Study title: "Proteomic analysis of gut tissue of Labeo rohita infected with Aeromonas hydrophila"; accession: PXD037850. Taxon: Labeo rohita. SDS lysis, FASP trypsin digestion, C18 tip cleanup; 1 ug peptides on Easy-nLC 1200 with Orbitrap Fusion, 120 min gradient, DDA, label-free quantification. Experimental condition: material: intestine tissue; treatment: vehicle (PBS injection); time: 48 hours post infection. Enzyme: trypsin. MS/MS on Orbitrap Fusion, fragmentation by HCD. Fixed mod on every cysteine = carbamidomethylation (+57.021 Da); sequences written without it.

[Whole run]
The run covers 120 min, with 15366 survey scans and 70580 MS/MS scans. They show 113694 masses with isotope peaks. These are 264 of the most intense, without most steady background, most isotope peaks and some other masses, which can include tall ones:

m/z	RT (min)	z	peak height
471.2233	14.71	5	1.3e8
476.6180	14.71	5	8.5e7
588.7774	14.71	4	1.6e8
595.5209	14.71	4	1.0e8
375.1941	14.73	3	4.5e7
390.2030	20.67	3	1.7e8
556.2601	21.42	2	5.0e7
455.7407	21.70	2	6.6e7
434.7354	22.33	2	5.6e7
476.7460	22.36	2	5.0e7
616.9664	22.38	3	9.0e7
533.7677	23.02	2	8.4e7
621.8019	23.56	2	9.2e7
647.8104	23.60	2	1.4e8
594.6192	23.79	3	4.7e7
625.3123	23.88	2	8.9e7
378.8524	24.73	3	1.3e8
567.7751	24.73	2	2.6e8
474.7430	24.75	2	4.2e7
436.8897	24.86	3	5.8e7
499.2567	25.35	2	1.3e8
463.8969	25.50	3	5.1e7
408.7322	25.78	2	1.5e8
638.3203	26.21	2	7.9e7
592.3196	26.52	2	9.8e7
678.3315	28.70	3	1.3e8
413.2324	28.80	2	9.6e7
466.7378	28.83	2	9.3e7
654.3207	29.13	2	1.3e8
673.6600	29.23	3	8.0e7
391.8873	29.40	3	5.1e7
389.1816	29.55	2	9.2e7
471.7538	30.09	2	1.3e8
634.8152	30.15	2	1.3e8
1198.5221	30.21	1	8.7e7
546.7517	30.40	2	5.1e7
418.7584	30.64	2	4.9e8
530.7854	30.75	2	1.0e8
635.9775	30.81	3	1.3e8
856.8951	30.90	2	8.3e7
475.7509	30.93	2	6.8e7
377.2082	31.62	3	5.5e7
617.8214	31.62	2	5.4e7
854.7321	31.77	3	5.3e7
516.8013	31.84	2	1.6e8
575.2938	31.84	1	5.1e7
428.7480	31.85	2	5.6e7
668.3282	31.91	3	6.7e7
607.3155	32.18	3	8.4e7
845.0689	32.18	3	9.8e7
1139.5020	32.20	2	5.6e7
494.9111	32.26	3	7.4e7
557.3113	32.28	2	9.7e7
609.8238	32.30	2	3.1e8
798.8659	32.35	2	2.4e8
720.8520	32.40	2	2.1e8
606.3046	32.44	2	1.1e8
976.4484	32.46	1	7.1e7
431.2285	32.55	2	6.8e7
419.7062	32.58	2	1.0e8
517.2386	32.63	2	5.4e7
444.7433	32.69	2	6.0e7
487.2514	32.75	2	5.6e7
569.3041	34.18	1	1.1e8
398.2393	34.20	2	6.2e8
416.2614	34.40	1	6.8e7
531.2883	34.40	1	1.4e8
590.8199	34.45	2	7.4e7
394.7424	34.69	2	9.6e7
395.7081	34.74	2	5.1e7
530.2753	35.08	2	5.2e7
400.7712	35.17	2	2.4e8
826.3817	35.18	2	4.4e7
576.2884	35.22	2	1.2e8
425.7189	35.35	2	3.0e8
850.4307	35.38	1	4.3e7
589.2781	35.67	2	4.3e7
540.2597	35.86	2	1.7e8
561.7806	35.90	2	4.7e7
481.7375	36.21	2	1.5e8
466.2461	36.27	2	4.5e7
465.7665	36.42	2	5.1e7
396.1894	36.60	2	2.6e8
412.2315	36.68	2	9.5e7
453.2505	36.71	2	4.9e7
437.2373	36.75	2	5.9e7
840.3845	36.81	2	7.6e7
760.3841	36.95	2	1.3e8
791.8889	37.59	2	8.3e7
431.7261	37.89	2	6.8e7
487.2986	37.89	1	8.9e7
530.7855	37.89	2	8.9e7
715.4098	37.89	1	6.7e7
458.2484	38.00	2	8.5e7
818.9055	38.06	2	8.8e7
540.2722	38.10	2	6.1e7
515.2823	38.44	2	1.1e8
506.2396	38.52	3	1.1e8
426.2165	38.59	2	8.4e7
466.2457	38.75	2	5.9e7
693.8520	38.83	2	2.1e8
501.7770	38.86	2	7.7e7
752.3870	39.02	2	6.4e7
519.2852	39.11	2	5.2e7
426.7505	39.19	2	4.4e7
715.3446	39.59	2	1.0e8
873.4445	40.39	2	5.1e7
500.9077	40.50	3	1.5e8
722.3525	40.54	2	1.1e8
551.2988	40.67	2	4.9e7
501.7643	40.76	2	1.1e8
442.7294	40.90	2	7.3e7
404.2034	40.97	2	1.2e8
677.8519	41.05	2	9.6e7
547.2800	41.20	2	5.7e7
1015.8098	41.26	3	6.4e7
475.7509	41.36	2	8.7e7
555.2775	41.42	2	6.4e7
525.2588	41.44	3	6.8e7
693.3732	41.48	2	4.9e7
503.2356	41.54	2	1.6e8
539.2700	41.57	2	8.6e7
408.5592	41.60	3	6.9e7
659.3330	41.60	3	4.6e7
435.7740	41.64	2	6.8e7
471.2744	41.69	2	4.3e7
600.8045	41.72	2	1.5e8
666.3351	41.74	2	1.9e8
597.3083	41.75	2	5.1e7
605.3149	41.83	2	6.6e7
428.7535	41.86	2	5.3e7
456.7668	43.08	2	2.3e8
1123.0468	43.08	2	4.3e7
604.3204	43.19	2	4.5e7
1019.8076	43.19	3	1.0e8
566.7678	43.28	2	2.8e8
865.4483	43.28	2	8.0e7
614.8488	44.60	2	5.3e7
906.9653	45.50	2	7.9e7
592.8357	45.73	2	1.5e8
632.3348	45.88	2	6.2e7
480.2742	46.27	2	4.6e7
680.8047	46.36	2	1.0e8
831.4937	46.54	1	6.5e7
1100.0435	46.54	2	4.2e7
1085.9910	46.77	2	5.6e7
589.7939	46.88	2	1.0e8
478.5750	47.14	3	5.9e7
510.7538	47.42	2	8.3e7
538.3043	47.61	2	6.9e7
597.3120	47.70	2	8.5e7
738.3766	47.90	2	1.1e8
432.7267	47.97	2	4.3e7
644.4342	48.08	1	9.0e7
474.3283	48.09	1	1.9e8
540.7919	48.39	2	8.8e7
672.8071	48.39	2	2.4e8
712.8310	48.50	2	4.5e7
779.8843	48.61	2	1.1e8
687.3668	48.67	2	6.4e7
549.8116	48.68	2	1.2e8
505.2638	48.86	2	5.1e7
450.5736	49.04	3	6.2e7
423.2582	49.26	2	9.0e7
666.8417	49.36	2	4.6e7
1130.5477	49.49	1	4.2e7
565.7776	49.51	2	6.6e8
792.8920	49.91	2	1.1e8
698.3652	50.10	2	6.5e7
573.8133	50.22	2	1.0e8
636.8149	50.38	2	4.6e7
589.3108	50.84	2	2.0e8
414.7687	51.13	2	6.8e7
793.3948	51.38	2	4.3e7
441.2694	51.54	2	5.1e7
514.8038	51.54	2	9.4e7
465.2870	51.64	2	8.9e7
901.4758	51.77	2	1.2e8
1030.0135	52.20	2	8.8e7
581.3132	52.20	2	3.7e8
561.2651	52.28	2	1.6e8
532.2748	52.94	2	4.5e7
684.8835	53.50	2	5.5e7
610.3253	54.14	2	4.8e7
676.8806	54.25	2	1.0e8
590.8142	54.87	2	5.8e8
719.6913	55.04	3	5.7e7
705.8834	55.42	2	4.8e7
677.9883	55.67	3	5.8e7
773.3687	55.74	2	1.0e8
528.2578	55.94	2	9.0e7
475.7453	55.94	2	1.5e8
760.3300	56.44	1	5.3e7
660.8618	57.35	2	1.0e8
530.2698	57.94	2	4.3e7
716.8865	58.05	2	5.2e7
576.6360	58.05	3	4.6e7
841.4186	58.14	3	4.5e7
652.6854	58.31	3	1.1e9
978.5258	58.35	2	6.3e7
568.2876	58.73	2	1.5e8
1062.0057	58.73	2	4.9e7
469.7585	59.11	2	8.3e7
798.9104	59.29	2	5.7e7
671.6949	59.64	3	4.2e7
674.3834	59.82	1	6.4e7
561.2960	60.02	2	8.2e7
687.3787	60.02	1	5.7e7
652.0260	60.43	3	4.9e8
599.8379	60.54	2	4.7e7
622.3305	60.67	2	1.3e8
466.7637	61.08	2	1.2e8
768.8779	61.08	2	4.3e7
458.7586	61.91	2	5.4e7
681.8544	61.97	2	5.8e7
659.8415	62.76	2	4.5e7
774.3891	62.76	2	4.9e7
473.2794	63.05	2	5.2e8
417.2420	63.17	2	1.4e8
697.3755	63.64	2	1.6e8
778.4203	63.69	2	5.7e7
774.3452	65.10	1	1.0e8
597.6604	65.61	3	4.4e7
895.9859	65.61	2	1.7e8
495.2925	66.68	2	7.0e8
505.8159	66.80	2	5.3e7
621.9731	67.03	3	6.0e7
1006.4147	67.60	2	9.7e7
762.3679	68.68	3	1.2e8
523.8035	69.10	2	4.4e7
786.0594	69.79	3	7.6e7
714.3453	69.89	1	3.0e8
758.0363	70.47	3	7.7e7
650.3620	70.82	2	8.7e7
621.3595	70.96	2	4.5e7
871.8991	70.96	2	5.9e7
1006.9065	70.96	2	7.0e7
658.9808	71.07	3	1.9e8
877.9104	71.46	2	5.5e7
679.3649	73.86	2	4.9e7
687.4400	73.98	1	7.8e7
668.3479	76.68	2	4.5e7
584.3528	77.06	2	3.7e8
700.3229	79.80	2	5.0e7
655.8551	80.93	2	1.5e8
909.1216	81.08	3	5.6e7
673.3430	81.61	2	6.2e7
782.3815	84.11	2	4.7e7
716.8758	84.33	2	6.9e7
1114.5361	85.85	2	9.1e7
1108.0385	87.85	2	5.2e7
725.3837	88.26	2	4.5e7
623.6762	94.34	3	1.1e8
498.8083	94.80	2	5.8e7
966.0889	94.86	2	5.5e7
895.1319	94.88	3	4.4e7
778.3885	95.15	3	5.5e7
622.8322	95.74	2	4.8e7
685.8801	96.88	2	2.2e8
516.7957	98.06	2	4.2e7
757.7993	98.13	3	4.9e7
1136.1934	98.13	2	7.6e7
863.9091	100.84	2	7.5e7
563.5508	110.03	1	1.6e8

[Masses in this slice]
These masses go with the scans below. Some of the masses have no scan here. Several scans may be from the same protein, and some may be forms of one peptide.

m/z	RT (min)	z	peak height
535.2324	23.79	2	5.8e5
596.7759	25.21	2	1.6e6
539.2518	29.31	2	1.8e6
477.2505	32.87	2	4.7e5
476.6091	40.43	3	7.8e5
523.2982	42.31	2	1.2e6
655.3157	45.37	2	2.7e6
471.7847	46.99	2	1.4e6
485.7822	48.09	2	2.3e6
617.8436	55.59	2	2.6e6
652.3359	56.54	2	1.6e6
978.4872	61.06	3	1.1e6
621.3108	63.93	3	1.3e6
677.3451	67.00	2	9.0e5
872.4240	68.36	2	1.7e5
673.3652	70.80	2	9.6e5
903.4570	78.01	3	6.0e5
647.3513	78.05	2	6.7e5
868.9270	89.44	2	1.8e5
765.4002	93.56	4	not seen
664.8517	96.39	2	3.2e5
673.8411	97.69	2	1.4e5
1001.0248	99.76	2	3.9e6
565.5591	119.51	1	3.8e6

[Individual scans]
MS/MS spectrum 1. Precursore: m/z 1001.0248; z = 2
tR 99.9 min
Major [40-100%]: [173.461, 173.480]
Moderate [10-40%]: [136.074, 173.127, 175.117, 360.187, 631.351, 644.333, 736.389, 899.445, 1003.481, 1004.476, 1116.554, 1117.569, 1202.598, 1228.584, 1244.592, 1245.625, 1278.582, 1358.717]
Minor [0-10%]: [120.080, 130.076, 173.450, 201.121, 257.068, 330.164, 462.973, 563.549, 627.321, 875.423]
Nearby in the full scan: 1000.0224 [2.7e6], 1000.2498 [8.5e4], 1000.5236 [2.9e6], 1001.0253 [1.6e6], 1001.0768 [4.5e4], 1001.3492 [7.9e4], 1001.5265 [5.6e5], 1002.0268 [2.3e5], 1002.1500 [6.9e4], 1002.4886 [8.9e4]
Ion assignments: none
Leading candidate: no reliable match

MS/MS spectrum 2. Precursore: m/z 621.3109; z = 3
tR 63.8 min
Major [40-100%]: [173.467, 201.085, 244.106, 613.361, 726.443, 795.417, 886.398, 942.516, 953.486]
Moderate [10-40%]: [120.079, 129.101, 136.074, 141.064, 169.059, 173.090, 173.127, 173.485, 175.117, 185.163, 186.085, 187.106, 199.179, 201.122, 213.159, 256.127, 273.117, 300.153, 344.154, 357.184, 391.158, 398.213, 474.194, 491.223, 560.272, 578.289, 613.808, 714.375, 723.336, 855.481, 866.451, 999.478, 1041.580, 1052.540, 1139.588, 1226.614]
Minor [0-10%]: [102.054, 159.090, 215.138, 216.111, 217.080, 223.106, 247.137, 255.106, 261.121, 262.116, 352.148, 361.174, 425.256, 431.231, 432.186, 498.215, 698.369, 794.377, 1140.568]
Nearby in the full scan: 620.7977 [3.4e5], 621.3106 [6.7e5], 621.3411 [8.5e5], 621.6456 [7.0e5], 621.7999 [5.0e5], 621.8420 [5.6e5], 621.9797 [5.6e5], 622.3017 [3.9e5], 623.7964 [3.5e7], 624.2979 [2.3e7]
Ion assignments: 175.117 -> y1 +R | 425.256 -> y3 +LH | 698.369 -> y5 +SW | 795.417 -> y6 +P | 398.213 -> y6^2+ | 866.451 -> y7 +A | 953.486 -> y8 +S | 1139.588 -> y10 +SV | 1226.614 -> y11 +S | 613.808 -> y11^2+ | 186.085 -> b2 +AN | 273.117 -> b3 +S | 169.059 -> b2-NH3 | 255.106 -> b3-H2O | 256.127 -> int(SAP) | 352.148 -> int(SYT) | 136.074 -> imm Y | 159.090 -> imm W
Leading candidate: ANSYTVSSVSAPSWLHR, 99%
Protein: Vigilin (ROHU_033990, A0A498LCI4)
Likely co-fragmented peptide: GWLYYEAGQR, charge 2, m/z 621.80; its peaks: 244.106 -> b2 | 431.231 -> y4 | 560.272 -> y5 | 723.336 -> y6 | 886.398 -> y7 | 999.478 -> y8

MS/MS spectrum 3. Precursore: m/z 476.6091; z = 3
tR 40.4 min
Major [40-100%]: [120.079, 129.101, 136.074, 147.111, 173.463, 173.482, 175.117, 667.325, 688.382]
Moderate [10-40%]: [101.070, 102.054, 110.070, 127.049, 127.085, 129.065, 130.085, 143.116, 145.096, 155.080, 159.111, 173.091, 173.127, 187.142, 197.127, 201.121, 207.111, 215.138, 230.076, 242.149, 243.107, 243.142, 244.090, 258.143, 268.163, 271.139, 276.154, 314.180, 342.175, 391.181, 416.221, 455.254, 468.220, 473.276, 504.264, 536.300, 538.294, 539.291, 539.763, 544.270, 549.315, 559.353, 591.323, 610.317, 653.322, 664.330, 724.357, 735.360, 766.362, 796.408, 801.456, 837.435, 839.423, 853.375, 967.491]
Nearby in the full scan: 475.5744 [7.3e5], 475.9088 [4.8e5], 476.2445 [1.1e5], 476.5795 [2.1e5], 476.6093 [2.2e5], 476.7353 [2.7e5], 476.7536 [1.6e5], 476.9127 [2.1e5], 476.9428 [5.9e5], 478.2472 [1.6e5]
Ion assignments: 147.111 -> y1 +K | 276.154 -> y2 +E | 688.382 -> y5 +QQR | 801.456 -> y6 +I | 215.138 -> b2 +TL | 314.180 -> b5^2+ +QQR | 129.101 -> y1-H2O | 130.085 -> y1-NH3 | 258.143 -> y2-H2O | 197.127 -> b2-H2O | 610.317 -> b5-NH3 | 187.142 -> a2 | 101.070 -> imm Q | 102.054 -> imm E
Leading candidate: TLQQRIQQREK, 95%
Protein: Tripartite motif-containing protein 16 (H4Q32_027841, A0ABQ8L0J7)

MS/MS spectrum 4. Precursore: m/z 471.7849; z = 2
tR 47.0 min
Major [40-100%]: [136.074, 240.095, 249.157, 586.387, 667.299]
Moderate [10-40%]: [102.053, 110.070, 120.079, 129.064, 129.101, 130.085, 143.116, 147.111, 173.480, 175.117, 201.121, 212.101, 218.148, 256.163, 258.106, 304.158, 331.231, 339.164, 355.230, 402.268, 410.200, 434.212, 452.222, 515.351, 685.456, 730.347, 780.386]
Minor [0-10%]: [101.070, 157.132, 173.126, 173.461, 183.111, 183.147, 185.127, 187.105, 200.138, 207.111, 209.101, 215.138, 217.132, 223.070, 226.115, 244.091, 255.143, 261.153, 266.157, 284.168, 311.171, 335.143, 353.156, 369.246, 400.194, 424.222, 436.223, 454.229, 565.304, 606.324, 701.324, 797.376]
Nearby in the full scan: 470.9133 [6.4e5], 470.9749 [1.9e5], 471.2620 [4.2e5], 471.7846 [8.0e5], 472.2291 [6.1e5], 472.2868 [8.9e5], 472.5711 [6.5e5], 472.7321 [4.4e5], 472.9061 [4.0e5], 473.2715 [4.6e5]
Ion assignments: 147.111 -> y1 +K | 218.148 -> y2 +A | 331.231 -> y3 +I | 402.268 -> y4 +A | 515.351 -> y5 +L | 586.387 -> y6 +A | 685.456 -> y7 +V | 258.106 -> b2 +EQ | 129.101 -> y1-H2O | 130.085 -> y1-NH3 | 200.138 -> y2-H2O | 201.121 -> y2-NH3 | 240.095 -> b2-H2O | 339.164 -> b3-H2O | 410.200 -> b4-H2O | 102.053 -> a1 | 256.163 -> int(ALA) | 355.230 -> int(VALA) | 369.246 -> int(ALAI) | 101.070 -> imm Q
Leading candidate: EQVALAIAK, 99%
Protein: Vigilin (ROHU_033990, A0A498LCI4)

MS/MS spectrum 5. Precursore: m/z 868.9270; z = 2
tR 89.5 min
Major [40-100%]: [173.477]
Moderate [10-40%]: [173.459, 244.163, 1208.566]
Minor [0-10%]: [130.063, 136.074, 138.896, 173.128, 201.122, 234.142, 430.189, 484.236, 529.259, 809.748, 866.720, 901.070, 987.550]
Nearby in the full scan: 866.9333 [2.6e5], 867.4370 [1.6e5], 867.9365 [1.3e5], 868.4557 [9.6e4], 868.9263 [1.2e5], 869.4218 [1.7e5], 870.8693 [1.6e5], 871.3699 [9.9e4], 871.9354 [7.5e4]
Ion assignments: 244.163 -> y2 +PK | 1208.566 -> y10 | 201.122 -> b2 +SL | 430.189 -> b4 +DN | 529.259 -> b5 +V | 173.128 -> a2
Leading candidate: SLDNVVEDFM[+15.9949]IVDPK, 90%
Protein: Vigilin (ROHU_033990, A0A498LCI4)

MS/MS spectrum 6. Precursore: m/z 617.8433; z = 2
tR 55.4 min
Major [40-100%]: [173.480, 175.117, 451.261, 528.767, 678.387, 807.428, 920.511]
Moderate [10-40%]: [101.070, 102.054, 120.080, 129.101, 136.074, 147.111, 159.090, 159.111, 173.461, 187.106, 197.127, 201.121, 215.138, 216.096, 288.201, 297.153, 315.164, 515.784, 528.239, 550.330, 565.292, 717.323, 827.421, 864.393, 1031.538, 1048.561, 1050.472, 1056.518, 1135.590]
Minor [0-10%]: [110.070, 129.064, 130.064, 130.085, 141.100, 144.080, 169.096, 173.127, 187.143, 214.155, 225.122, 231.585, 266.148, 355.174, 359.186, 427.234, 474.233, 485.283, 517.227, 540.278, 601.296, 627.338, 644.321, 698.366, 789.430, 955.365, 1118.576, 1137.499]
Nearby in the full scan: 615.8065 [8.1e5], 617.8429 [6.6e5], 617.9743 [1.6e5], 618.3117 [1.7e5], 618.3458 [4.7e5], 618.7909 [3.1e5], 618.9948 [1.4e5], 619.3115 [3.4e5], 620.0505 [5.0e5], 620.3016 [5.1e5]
Ion assignments: 175.117 -> y1 +R | 288.201 -> y2 +I | 451.261 -> y3 +Y | 550.330 -> y4 +V | 678.387 -> y5 +Q | 807.428 -> y6 +E | 920.511 -> y7 +L | 1048.561 -> y8 +Q | 1135.590 -> y9 +S | 187.106 -> b2 +VS | 315.164 -> b3 +Q | 1031.538 -> y8-NH3 | 515.784 -> y8-H2O^2+ | 1118.576 -> y9-NH3 | 169.096 -> b2-H2O | 297.153 -> b3-H2O | 159.111 -> a2 | 216.096 -> int(SQ) | 101.070 -> imm Q | 102.054 -> imm E | 136.074 -> imm Y
Leading candidate: VSQLEQVYIR, 99%
Protein: Small nuclear ribonucleoprotein Sm D3 (ROHU_026250, A0A498MGA8)

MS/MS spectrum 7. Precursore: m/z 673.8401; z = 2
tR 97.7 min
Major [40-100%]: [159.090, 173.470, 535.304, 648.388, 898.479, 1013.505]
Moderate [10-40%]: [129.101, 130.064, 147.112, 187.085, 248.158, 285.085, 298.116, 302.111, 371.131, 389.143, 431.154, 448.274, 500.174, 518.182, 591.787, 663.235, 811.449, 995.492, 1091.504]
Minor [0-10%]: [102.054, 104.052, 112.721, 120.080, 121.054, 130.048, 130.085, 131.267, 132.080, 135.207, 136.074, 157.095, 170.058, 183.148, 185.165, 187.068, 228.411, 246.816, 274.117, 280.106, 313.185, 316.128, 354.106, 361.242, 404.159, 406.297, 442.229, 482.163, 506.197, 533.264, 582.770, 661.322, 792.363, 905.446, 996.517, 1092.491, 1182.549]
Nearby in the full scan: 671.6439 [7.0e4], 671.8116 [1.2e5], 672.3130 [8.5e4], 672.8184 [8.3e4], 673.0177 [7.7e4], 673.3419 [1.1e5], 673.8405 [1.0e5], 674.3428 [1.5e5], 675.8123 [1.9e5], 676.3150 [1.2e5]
Ion assignments: 533.264 -> y5 | 661.322 -> y6 +Q | 792.363 -> y7 +M | 905.446 -> y8 +L | 1091.504 -> y10 +GE | 157.095 -> b1 +[+43.0058]-L | 313.185 -> b3 +VG | 442.229 -> b4 +E | 129.101 -> a1 | 102.054 -> imm E | 104.052 -> imm M
Leading candidate: [+43.0058]-LVGELMQETGAR, 40%
Protein: Vigilin (ROHU_033990, A0A498LCI4), if the peptide is right

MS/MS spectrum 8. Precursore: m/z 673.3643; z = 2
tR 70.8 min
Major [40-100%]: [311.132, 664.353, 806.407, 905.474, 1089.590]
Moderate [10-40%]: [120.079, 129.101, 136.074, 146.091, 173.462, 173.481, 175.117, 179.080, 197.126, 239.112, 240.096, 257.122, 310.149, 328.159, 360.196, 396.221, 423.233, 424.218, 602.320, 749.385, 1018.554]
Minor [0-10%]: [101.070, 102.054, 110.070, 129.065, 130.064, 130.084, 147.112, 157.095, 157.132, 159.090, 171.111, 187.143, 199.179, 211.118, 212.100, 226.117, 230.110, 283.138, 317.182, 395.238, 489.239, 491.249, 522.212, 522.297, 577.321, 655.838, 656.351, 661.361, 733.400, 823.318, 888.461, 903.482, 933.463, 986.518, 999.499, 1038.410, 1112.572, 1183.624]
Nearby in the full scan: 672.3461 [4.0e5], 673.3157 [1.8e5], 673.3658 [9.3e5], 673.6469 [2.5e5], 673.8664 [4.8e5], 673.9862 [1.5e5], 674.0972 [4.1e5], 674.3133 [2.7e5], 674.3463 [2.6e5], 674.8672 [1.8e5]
Ion assignments: 175.117 -> y1 +R | 360.196 -> y3 +AN | 489.239 -> y4 +E | 602.320 -> y5 +L | 749.385 -> y6 +F | 806.407 -> y7 +G | 905.474 -> y8 +V | 1018.554 -> y9 +I | 1089.590 -> y10 +A | 257.122 -> b2 +QQ | 328.159 -> b3 +A | 986.518 -> b9 | 239.112 -> b2-H2O | 240.096 -> b2-NH3 | 310.149 -> b3-H2O | 311.132 -> b3-NH3 | 423.233 -> b4-H2O | 424.218 -> b4-NH3 | 522.297 -> b5-H2O | 101.070 -> a1 | 664.353 -> parent-H2O^2+ | 129.101 -> int(VG-CO) | 157.095 -> int(VG) | 102.054 -> imm E | 120.079 -> imm F
Leading candidate: QQAIVGFLEANR, 99%
Protein: SH3 domain-binding glutamic acid-rich-like protein (ROHU_034661, A0A498LCP1)

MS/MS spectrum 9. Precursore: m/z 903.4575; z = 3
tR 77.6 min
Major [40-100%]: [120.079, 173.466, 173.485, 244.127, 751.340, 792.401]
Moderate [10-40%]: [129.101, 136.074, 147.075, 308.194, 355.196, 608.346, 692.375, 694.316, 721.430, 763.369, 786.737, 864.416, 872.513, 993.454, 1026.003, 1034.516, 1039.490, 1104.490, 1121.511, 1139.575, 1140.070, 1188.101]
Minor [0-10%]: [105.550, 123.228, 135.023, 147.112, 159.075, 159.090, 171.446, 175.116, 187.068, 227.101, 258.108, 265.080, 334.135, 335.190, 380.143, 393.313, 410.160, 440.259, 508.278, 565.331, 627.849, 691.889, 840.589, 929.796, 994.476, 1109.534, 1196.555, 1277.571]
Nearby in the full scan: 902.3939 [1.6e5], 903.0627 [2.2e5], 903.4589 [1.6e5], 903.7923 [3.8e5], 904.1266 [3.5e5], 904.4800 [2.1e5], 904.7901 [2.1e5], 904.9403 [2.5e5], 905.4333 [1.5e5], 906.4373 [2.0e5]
Ion assignments: 147.112 -> y1 +K | 335.190 -> y3 +TS | 763.369 -> y7 | 864.416 -> y8 +T | 993.454 -> y9 +E | 1121.511 -> y10 +Q | 1034.516 -> y19^2+ | 1139.575 -> y21^2+ +PL | 1188.101 -> y22^2+ +P | 792.401 -> y22^3+ | 187.068 -> b2 +DA | 334.135 -> b3 +F | 129.101 -> y1-H2O | 1104.490 -> y10-NH3 | 1026.003 -> y19-NH3^2+ | 159.075 -> a2 | 308.194 -> int(PPL) | 355.196 -> int(PEK) | 565.331 -> int(PLPEK) | 120.079 -> imm F | 159.090 -> imm W | 1140.070 -> y21^2+ 13C
Leading candidate: DAFPPLPEKPLPEGVQETGNAWTSK, 90%
Protein: Vigilin (ROHU_033990, A0A498LCI4)

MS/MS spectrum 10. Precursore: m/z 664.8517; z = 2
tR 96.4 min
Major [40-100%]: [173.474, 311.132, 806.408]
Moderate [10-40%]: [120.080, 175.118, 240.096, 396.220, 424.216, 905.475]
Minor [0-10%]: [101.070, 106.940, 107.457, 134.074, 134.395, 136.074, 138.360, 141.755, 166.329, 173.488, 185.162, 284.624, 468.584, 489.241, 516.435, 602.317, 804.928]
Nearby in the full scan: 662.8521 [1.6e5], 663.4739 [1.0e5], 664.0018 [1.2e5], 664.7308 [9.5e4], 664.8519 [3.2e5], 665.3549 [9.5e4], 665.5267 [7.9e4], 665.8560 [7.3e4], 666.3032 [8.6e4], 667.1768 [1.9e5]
Compared with scan 8, the neutral mass is about 17.03 Da lighter. Recurring here: that scan's y1, y4, y5, y7 and y8. Shifted by that mass: that scan's b2 to 240.096, b3 to 311.132.
Ion assignments: 175.118 -> y1 +R | 489.241 -> y4 +EAN | 602.317 -> y5 +L | 806.408 -> y7 +GF | 905.475 -> y8 +V | 240.096 -> b2 +[-17.0265]-QQ | 311.132 -> b3 +A | 424.216 -> b4 +I | 396.220 -> a4 | 101.070 -> imm Q | 120.080 -> imm F
Leading candidate: [-17.0265]-QQAIVGFLEANR, 99%
Protein: SH3 domain-binding glutamic acid-rich-like protein (ROHU_034661, A0A498LCP1)

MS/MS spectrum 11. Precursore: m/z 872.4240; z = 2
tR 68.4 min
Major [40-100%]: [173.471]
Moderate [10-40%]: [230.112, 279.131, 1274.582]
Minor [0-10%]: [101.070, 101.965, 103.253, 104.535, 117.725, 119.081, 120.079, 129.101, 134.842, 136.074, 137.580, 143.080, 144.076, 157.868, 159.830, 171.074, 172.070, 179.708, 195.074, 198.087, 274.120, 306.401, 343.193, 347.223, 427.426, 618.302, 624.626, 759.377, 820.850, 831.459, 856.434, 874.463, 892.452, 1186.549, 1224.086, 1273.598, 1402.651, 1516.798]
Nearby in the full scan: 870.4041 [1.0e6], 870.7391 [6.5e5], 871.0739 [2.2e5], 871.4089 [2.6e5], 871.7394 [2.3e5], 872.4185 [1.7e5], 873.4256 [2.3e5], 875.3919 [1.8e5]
Ion assignments: 347.223 -> y3 +LSK | 892.452 -> y8 | 1186.549 -> y10 +MY | 1273.598 -> y11 +S | 230.112 -> b2 +TQ | 343.193 -> b3 +L | 129.101 -> y1-H2O | 101.070 -> imm Q | 136.074 -> imm Y
Leading candidate: TQLQSMYSEDTLLSK, 90%
Protein: Suppressor of tumorigenicity 14-like protein (H4Q32_014273, A0ABQ8LVB8)

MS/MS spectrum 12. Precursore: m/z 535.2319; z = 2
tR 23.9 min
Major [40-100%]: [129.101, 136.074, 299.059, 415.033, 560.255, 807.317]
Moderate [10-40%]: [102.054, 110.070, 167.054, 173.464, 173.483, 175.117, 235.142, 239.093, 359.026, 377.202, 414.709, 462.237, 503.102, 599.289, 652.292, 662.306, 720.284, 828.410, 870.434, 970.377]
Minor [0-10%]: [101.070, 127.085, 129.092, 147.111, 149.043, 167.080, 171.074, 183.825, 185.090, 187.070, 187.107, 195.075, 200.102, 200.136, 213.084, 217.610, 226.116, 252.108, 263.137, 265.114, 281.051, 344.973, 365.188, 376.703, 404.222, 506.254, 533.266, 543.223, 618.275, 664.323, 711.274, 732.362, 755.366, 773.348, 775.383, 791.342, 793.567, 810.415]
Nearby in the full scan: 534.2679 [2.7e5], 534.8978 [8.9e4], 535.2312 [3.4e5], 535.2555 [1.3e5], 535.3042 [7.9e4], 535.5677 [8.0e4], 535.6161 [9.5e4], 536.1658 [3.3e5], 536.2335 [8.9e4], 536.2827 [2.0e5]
Ion assignments: 175.117 -> y1 +R | 560.255 -> y4 +PQC | 720.284 -> y5 +C | 807.317 -> y6 +S | 970.377 -> y7 +Y | 263.137 -> b2 +VY | 235.142 -> a2 | 101.070 -> imm Q | 136.074 -> imm Y
Leading candidate: VYSCPQCR, 99%
Protein: Tripartite motif-containing protein 16 (H4Q32_027841, A0ABQ8L0J7)
Likely co-fragmented peptide: HNLCGETEEEQTR, charge 3, m/z 534.90; its peaks: 252.108 -> b2 | 365.188 -> b3 | 404.222 -> y3 | 533.266 -> y4 | 662.306 -> y5 | 791.342 -> y6

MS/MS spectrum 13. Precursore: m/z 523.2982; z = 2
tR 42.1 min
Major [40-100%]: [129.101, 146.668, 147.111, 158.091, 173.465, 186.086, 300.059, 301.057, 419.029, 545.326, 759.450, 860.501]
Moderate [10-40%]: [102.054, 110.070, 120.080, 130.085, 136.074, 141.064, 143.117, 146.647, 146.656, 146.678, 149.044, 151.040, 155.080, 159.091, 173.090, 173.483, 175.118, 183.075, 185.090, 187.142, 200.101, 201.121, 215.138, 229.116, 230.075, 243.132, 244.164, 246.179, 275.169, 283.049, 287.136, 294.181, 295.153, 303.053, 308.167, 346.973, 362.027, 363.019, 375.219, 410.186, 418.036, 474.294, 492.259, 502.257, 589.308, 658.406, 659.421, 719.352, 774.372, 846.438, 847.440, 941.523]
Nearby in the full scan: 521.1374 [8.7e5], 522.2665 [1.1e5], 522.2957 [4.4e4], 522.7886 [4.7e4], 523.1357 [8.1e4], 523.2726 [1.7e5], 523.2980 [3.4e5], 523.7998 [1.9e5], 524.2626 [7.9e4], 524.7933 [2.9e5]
Ion assignments: 147.111 -> y1 +K | 246.179 -> y2 +V | 375.219 -> y3 +E | 474.294 -> y4 +V | 545.326 -> y5 +A | 658.406 -> y6 +I | 759.450 -> y7 +T | 860.501 -> y8 +T | 186.086 -> b2 +NA | 287.136 -> b3 +T | 129.101 -> y1-H2O | 130.085 -> y1-NH3 | 158.091 -> a2 | 102.054 -> imm E
Leading candidate: NATTIAVEVK, 99%
Protein: Vigilin (ROHU_033990, A0A498LCI4)

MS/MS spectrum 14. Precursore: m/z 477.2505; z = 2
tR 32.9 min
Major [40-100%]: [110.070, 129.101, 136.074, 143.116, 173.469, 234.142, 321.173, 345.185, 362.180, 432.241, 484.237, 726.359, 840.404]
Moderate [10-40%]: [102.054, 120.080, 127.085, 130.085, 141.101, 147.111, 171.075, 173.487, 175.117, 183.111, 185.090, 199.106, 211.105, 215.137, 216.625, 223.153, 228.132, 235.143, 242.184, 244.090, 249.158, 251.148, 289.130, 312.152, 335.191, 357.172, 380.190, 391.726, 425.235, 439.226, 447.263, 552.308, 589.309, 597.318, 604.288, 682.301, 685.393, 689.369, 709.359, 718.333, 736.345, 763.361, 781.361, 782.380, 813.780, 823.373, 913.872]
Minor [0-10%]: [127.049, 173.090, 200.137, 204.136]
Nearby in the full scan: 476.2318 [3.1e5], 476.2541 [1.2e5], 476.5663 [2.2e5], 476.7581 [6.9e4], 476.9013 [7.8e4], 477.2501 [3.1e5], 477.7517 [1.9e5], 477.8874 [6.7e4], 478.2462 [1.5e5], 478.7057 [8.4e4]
Ion assignments: 147.111 -> y1 +K | 234.142 -> y2 +S | 321.173 -> y3 +S | 484.237 -> y4 +Y | 597.318 -> y5 +I | 726.359 -> y6 +E | 840.404 -> y7 +N | 228.132 -> b2 +LN | 357.172 -> b3 +E | 129.101 -> y1-H2O | 130.085 -> y1-NH3 | 823.373 -> y7-NH3 | 211.105 -> b2-NH3 | 200.137 -> a2 | 102.054 -> imm E | 136.074 -> imm Y
Leading candidate: LNEIYSSK, 99%
Protein: Suppressor of tumorigenicity 14-like protein (H4Q32_014273, A0ABQ8LVB8)
Likely co-fragmented peptide: EIHLNESGDPTSK, charge 3, m/z 476.23; its peaks: 335.191 -> y3 | 380.190 -> b3 | 432.241 -> y4 | 604.288 -> y6

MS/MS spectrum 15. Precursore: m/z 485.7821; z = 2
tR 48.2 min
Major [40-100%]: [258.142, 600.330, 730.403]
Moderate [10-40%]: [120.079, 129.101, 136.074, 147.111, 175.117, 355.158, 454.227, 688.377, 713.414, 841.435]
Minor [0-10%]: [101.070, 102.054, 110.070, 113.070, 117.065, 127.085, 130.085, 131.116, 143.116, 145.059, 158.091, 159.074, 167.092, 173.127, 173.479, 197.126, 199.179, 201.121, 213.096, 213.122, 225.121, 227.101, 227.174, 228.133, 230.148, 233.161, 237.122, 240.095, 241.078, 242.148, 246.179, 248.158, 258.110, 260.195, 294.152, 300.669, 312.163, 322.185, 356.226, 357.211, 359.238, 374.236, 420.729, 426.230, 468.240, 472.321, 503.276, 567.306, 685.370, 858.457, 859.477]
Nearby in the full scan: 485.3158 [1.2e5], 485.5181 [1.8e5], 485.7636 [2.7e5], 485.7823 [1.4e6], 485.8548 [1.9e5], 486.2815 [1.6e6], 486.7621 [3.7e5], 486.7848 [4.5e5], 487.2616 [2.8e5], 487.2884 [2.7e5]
Ion assignments: 147.111 -> y1 +K | 246.179 -> y2 +V | 374.236 -> y3 +Q | 503.276 -> y4 +E | 600.330 -> y5 +P | 300.669 -> y5^2+ | 713.414 -> y6 +L | 357.211 -> y6^2+ | 145.059 -> b2 +SG | 258.142 -> b3 +L | 129.101 -> y1-H2O | 130.085 -> y1-NH3 | 356.226 -> y3-H2O | 117.065 -> a2 | 230.148 -> a3 | 355.158 -> int(PEQ) | 454.227 -> int(PEQV) | 468.240 -> int(LPEQ) | 101.070 -> imm Q | 102.054 -> imm E
Leading candidate: SGLLPEQVK, 99%
Protein: Vigilin (ROHU_033990, A0A498LCI4)
Likely co-fragmented peptide: LQEEIALR, charge 2, m/z 486.28; its peaks: 175.117 -> y1 | 242.148 -> b2 | 359.238 -> y3 | 472.321 -> y4 | 730.403 -> y6 | 858.457 -> y7

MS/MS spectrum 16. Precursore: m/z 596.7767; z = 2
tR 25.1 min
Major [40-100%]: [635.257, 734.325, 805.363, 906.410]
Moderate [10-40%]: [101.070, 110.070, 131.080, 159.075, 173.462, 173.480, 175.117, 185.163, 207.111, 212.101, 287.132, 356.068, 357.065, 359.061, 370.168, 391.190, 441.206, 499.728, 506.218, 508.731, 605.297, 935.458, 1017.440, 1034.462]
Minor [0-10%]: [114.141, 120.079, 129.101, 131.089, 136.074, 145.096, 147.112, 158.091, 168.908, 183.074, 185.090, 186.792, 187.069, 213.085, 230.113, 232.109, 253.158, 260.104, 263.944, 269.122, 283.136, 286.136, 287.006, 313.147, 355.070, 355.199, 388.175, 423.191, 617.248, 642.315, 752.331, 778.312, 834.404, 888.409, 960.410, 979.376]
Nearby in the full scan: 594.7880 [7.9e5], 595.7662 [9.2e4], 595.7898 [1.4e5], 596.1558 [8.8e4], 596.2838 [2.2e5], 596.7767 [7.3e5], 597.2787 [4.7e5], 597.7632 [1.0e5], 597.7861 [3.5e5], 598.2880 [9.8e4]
Ion assignments: 175.117 -> y1 +R | 391.190 -> y3 +SE | 506.218 -> y4 +D | 635.257 -> y5 +E | 734.325 -> y6 +V | 805.363 -> y7 +A | 906.410 -> y8 +T | 1034.462 -> y9 +Q | 159.075 -> b2 +SA | 287.132 -> b3 +Q | 388.175 -> b4 +T | 158.091 -> y1-NH3 | 617.248 -> y5-H2O | 888.409 -> y8-H2O | 1017.440 -> y9-NH3 | 508.731 -> y9-H2O^2+ | 269.122 -> b3-H2O | 370.168 -> b4-H2O | 441.206 -> b5-H2O | 131.080 -> a2 | 212.101 -> int(QT-H2O) | 230.113 -> int(QT) | 101.070 -> imm Q
Leading candidate: SAQTAVEDSER, 99%
Protein: Tripartite motif-containing protein 16 (H4Q32_027841, A0ABQ8L0J7)

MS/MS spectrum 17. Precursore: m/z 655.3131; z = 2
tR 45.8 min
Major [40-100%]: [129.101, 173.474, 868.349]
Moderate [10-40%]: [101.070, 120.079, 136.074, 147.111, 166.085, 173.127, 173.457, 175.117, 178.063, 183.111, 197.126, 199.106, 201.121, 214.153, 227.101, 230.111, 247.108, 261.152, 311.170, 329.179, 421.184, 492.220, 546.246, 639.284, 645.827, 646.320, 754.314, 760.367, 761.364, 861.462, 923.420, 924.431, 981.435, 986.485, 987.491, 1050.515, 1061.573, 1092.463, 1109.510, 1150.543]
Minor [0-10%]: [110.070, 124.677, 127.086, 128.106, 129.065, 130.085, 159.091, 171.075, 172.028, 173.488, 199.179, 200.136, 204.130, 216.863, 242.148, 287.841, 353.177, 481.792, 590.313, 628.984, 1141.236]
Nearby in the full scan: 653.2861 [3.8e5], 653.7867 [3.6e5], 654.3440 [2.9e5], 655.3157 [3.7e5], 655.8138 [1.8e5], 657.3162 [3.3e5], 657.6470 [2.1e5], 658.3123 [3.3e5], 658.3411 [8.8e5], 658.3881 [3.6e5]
Ion assignments: 147.111 -> y1 +K | 204.130 -> y2 +G | 261.152 -> y3 +G | 421.184 -> y4 +C | 492.220 -> y5 +A | 639.284 -> y6 +F | 754.314 -> y7 +D | 868.349 -> y8 +N | 981.435 -> y9 +I | 1109.510 -> y10 +Q | 201.121 -> b2 +VT | 329.179 -> b3 +Q | 129.101 -> y1-H2O | 130.085 -> y1-NH3 | 1092.463 -> y10-NH3 | 546.246 -> y10-H2O^2+ | 183.111 -> b2-H2O | 311.170 -> b3-H2O | 173.127 -> a2 | 101.070 -> imm Q | 120.079 -> imm F
Leading candidate: VTQINDFACGGK, 99%
Protein: Suppressor of tumorigenicity 14-like protein (H4Q32_014273, A0ABQ8LVB8)

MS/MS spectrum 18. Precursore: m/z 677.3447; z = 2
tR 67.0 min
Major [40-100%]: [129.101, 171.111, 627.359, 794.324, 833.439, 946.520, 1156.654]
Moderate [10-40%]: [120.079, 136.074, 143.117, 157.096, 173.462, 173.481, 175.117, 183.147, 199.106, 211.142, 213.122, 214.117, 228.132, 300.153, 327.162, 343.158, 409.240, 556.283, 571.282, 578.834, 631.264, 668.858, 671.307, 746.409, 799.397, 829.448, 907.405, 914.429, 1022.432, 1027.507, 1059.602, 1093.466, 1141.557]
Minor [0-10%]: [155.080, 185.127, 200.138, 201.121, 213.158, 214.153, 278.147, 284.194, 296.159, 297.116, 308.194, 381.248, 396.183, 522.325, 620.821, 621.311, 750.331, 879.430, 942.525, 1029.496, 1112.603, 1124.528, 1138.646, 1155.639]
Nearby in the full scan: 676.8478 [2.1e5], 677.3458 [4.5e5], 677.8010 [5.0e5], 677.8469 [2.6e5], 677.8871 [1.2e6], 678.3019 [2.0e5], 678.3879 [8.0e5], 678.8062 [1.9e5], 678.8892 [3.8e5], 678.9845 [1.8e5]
Ion assignments: 175.117 -> y1 +R | 556.283 -> y4 +AFY | 671.307 -> y5 +D | 799.397 -> y6 +K | 914.429 -> y7 +D | 1027.507 -> y8 +L | 1141.557 -> y9 +N | 571.282 -> y9^2+ | 620.821 -> y10^2+ +V | 213.122 -> b2 +[+42.0106]-AV | 327.162 -> b3 +N | 1124.528 -> y9-NH3 | 185.127 -> a2 | 120.079 -> imm F | 136.074 -> imm Y
Leading candidate: [+42.0106]-AVNLDKDAFYR, 99%
Protein: FACT complex subunit (H4Q32_028137, A0ABQ8MLH4)

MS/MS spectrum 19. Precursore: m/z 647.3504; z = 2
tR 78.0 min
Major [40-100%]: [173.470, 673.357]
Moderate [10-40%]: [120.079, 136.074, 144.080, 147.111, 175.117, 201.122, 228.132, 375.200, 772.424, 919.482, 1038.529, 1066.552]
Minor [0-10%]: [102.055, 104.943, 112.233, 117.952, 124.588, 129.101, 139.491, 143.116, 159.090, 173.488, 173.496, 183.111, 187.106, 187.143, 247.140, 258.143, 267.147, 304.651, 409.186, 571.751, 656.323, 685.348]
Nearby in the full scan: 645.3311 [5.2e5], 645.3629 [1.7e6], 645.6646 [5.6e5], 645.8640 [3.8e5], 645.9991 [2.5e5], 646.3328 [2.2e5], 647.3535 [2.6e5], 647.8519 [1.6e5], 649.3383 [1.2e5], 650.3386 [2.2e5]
Ion assignments: 175.117 -> y1 +R | 673.357 -> y7 | 772.424 -> y8 +V | 919.482 -> y9 +F | 1066.552 -> y10 +F | 228.132 -> b2 +IN | 375.200 -> b3 +F | 656.323 -> y7-NH3 | 183.111 -> int(SL-H2O) | 201.122 -> int(SL) | 247.140 -> int(FV) | 258.143 -> int(SLG) | 409.186 -> int(NFF) | 120.079 -> imm F
Leading candidate: INFFVPGSSLGR, 90%
Protein: FACT complex subunit (H4Q32_028137, A0ABQ8MLH4)

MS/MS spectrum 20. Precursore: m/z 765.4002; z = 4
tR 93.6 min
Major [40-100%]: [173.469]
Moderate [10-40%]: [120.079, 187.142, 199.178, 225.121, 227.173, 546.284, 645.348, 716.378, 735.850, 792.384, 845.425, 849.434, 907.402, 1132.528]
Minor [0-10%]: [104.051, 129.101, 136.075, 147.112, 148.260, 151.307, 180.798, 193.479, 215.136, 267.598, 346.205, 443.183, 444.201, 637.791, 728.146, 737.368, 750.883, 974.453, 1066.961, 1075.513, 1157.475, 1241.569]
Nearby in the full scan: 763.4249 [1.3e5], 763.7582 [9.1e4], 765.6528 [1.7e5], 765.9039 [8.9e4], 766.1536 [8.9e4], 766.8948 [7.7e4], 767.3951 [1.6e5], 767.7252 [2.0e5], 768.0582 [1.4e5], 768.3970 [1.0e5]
Ion assignments: 147.112 -> y1 +K | 346.205 -> y3 +AQ | 546.284 -> y5 +AE | 645.348 -> y6 +V | 716.378 -> y7 +A | 845.425 -> y8 +E | 974.453 -> y9 +E | 1075.513 -> y10 +T | 1132.528 -> y11 +G | 227.173 -> b2 +II | 750.883 -> b13^2+ | 129.101 -> y1-H2O | 1241.569 -> b11-NH3 | 849.434 -> b15-NH3^2+ | 199.178 -> a2 | 444.201 -> int(AEDK) | 120.079 -> imm F
Leading candidate: IIFPTAEDKDQELITVIGTEEAVAEAQK, 90%
Protein: Vigilin (ROHU_033990, A0A498LCI4)

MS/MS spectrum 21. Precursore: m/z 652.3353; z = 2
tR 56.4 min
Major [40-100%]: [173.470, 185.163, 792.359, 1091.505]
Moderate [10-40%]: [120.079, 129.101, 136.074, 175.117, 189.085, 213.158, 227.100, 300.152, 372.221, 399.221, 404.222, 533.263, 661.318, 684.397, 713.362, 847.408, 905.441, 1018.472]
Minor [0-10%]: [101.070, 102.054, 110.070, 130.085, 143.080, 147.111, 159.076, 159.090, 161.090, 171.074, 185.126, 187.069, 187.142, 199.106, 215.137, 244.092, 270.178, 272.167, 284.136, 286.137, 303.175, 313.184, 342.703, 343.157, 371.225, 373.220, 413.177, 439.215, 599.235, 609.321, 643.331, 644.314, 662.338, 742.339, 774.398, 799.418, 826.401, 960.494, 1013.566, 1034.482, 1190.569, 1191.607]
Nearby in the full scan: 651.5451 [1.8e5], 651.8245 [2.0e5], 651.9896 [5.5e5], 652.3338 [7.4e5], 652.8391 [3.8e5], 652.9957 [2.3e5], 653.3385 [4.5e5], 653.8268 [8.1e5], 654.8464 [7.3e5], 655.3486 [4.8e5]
Ion assignments: 175.117 -> y1 +R | 303.175 -> y3 +GA | 404.222 -> y4 +T | 533.263 -> y5 +E | 661.318 -> y6 +Q | 792.359 -> y7 +M | 905.441 -> y8 +L | 1034.482 -> y9 +E | 1091.505 -> y10 +G | 1190.569 -> y11 +V | 213.158 -> b2 +LV | 270.178 -> b3 +G | 399.221 -> b4 +E | 185.163 -> a2 | 371.225 -> a4 | 643.331 -> parent-H2O^2+ | 159.076 -> int(TG) | 187.069 -> int(GE) | 286.137 -> int(VGE) | 300.152 -> int(GEL) | 101.070 -> imm Q | 102.054 -> imm E
Leading candidate: LVGELMQETGAR, 99%
Protein: Vigilin (ROHU_033990, A0A498LCI4)

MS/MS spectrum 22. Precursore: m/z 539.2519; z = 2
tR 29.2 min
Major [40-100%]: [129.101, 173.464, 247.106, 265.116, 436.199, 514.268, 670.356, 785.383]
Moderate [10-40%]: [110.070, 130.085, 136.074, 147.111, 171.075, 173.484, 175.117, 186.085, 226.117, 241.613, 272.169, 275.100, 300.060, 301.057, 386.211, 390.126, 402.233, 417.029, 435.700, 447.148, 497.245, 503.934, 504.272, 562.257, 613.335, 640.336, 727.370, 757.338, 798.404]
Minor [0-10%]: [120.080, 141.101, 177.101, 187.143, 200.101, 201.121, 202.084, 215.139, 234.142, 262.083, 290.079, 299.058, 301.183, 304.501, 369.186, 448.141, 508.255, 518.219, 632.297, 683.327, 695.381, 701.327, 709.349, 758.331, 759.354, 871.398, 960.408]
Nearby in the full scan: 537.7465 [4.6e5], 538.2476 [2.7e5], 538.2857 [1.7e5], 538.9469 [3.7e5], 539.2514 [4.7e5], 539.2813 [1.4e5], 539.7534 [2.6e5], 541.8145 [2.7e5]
Ion assignments: 175.117 -> y1 +R | 272.169 -> y2 +P | 386.211 -> y3 +N | 514.268 -> y4 +Q | 613.335 -> y5 +V | 670.356 -> y6 +G | 785.383 -> y7 +D | 369.186 -> y3-NH3 | 497.245 -> y4-NH3 | 275.100 -> b2-H2O | 390.126 -> b3-H2O | 447.148 -> b4-H2O | 265.116 -> a2 | 136.074 -> imm Y
Leading candidate: EYDGVQNPR, 99%
Protein: Membrane-associated progesterone receptor component 2 (H4Q32_011085, A0ABQ8LVE4)

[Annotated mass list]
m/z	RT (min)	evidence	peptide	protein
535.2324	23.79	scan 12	VYSCPQCR	Tripartite motif-containing protein 16 (A0ABQ8L0J7)
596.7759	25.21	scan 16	SAQTAVEDSER	Tripartite motif-containing protein 16 (A0ABQ8L0J7)
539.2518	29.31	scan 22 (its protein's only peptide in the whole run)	EYDGVQNPR	Membrane-associated progesterone receptor component 2 (A0ABQ8LVE4) (rests on one peptide)
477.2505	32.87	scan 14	LNEIYSSK	Suppressor of tumorigenicity 14-like protein (A0ABQ8LVB8)
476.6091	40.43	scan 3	TLQQRIQQREK	Tripartite motif-containing protein 16 (A0ABQ8L0J7)
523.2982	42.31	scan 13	NATTIAVEVK	Vigilin (A0A498LCI4)
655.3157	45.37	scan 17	VTQINDFACGGK	Suppressor of tumorigenicity 14-like protein (A0ABQ8LVB8)
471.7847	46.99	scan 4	EQVALAIAK	Vigilin (A0A498LCI4)
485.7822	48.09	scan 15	SGLLPEQVK	Vigilin (A0A498LCI4)
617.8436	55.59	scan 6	VSQLEQVYIR	Small nuclear ribonucleoprotein Sm D3 (A0A498MGA8)
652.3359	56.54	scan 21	LVGELMQETGAR	Vigilin (A0A498LCI4)
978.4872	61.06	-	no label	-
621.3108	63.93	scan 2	ANSYTVSSVSAPSWLHR	Vigilin (A0A498LCI4)
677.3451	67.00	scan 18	[+42.0106]-AVNLDKDAFYR	FACT complex subunit (A0ABQ8MLH4)
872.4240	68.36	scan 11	TQLQSMYSEDTLLSK	Suppressor of tumorigenicity 14-like protein (A0ABQ8LVB8)
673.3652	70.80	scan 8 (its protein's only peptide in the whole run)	QQAIVGFLEANR	SH3 domain-binding glutamic acid-rich-like protein (A0A498LCP1) (rests on one peptide)
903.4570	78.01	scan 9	DAFPPLPEKPLPEGVQETGNAWTSK	Vigilin (A0A498LCI4)
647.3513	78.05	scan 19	INFFVPGSSLGR	FACT complex subunit (A0ABQ8MLH4)
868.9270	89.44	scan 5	SLDNVVEDFM[+15.9949]IVDPK	Vigilin (A0A498LCI4)
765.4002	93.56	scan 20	IIFPTAEDKDQELITVIGTEEAVAEAQK	Vigilin (A0A498LCI4)
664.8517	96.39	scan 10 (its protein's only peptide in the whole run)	[-17.0265]-QQAIVGFLEANR	SH3 domain-binding glutamic acid-rich-like protein (A0A498LCP1) (rests on one peptide)
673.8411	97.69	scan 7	[+43.0058]-LVGELMQETGAR (only a guess)	Vigilin (A0A498LCI4), if the peptide is right
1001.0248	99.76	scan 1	no label	-
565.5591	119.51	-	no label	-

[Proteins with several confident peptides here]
- Scans 2, 4, 5, 9, 13, 15, 20 and 21: 8 peptides of Vigilin (ROHU_033990, A0A498LCI4). These scans cover residues 52-60, 80-104, 281-292, 312-320, 331-340, 398-414, 687-714 and 722-736 of its 1196 residues. Scan 7 may belong here too.
- Scans 3, 12 and 16: 3 peptides of Tripartite motif-containing protein 16 (H4Q32_027841, A0ABQ8L0J7). These scans cover residues 87-94, 238-248 and 263-273 of its 584 residues.
- Scans 11, 14 and 17: 3 peptides of Suppressor of tumorigenicity 14-like protein (H4Q32_014273, A0ABQ8LVB8). These scans cover residues 111-125, 165-172 and 309-320 of its 694 residues.
- Scans 18 and 19: 2 peptides of FACT complex subunit (H4Q32_028137, A0ABQ8MLH4). These scans cover residues 2-12 and 572-583 of its 997 residues.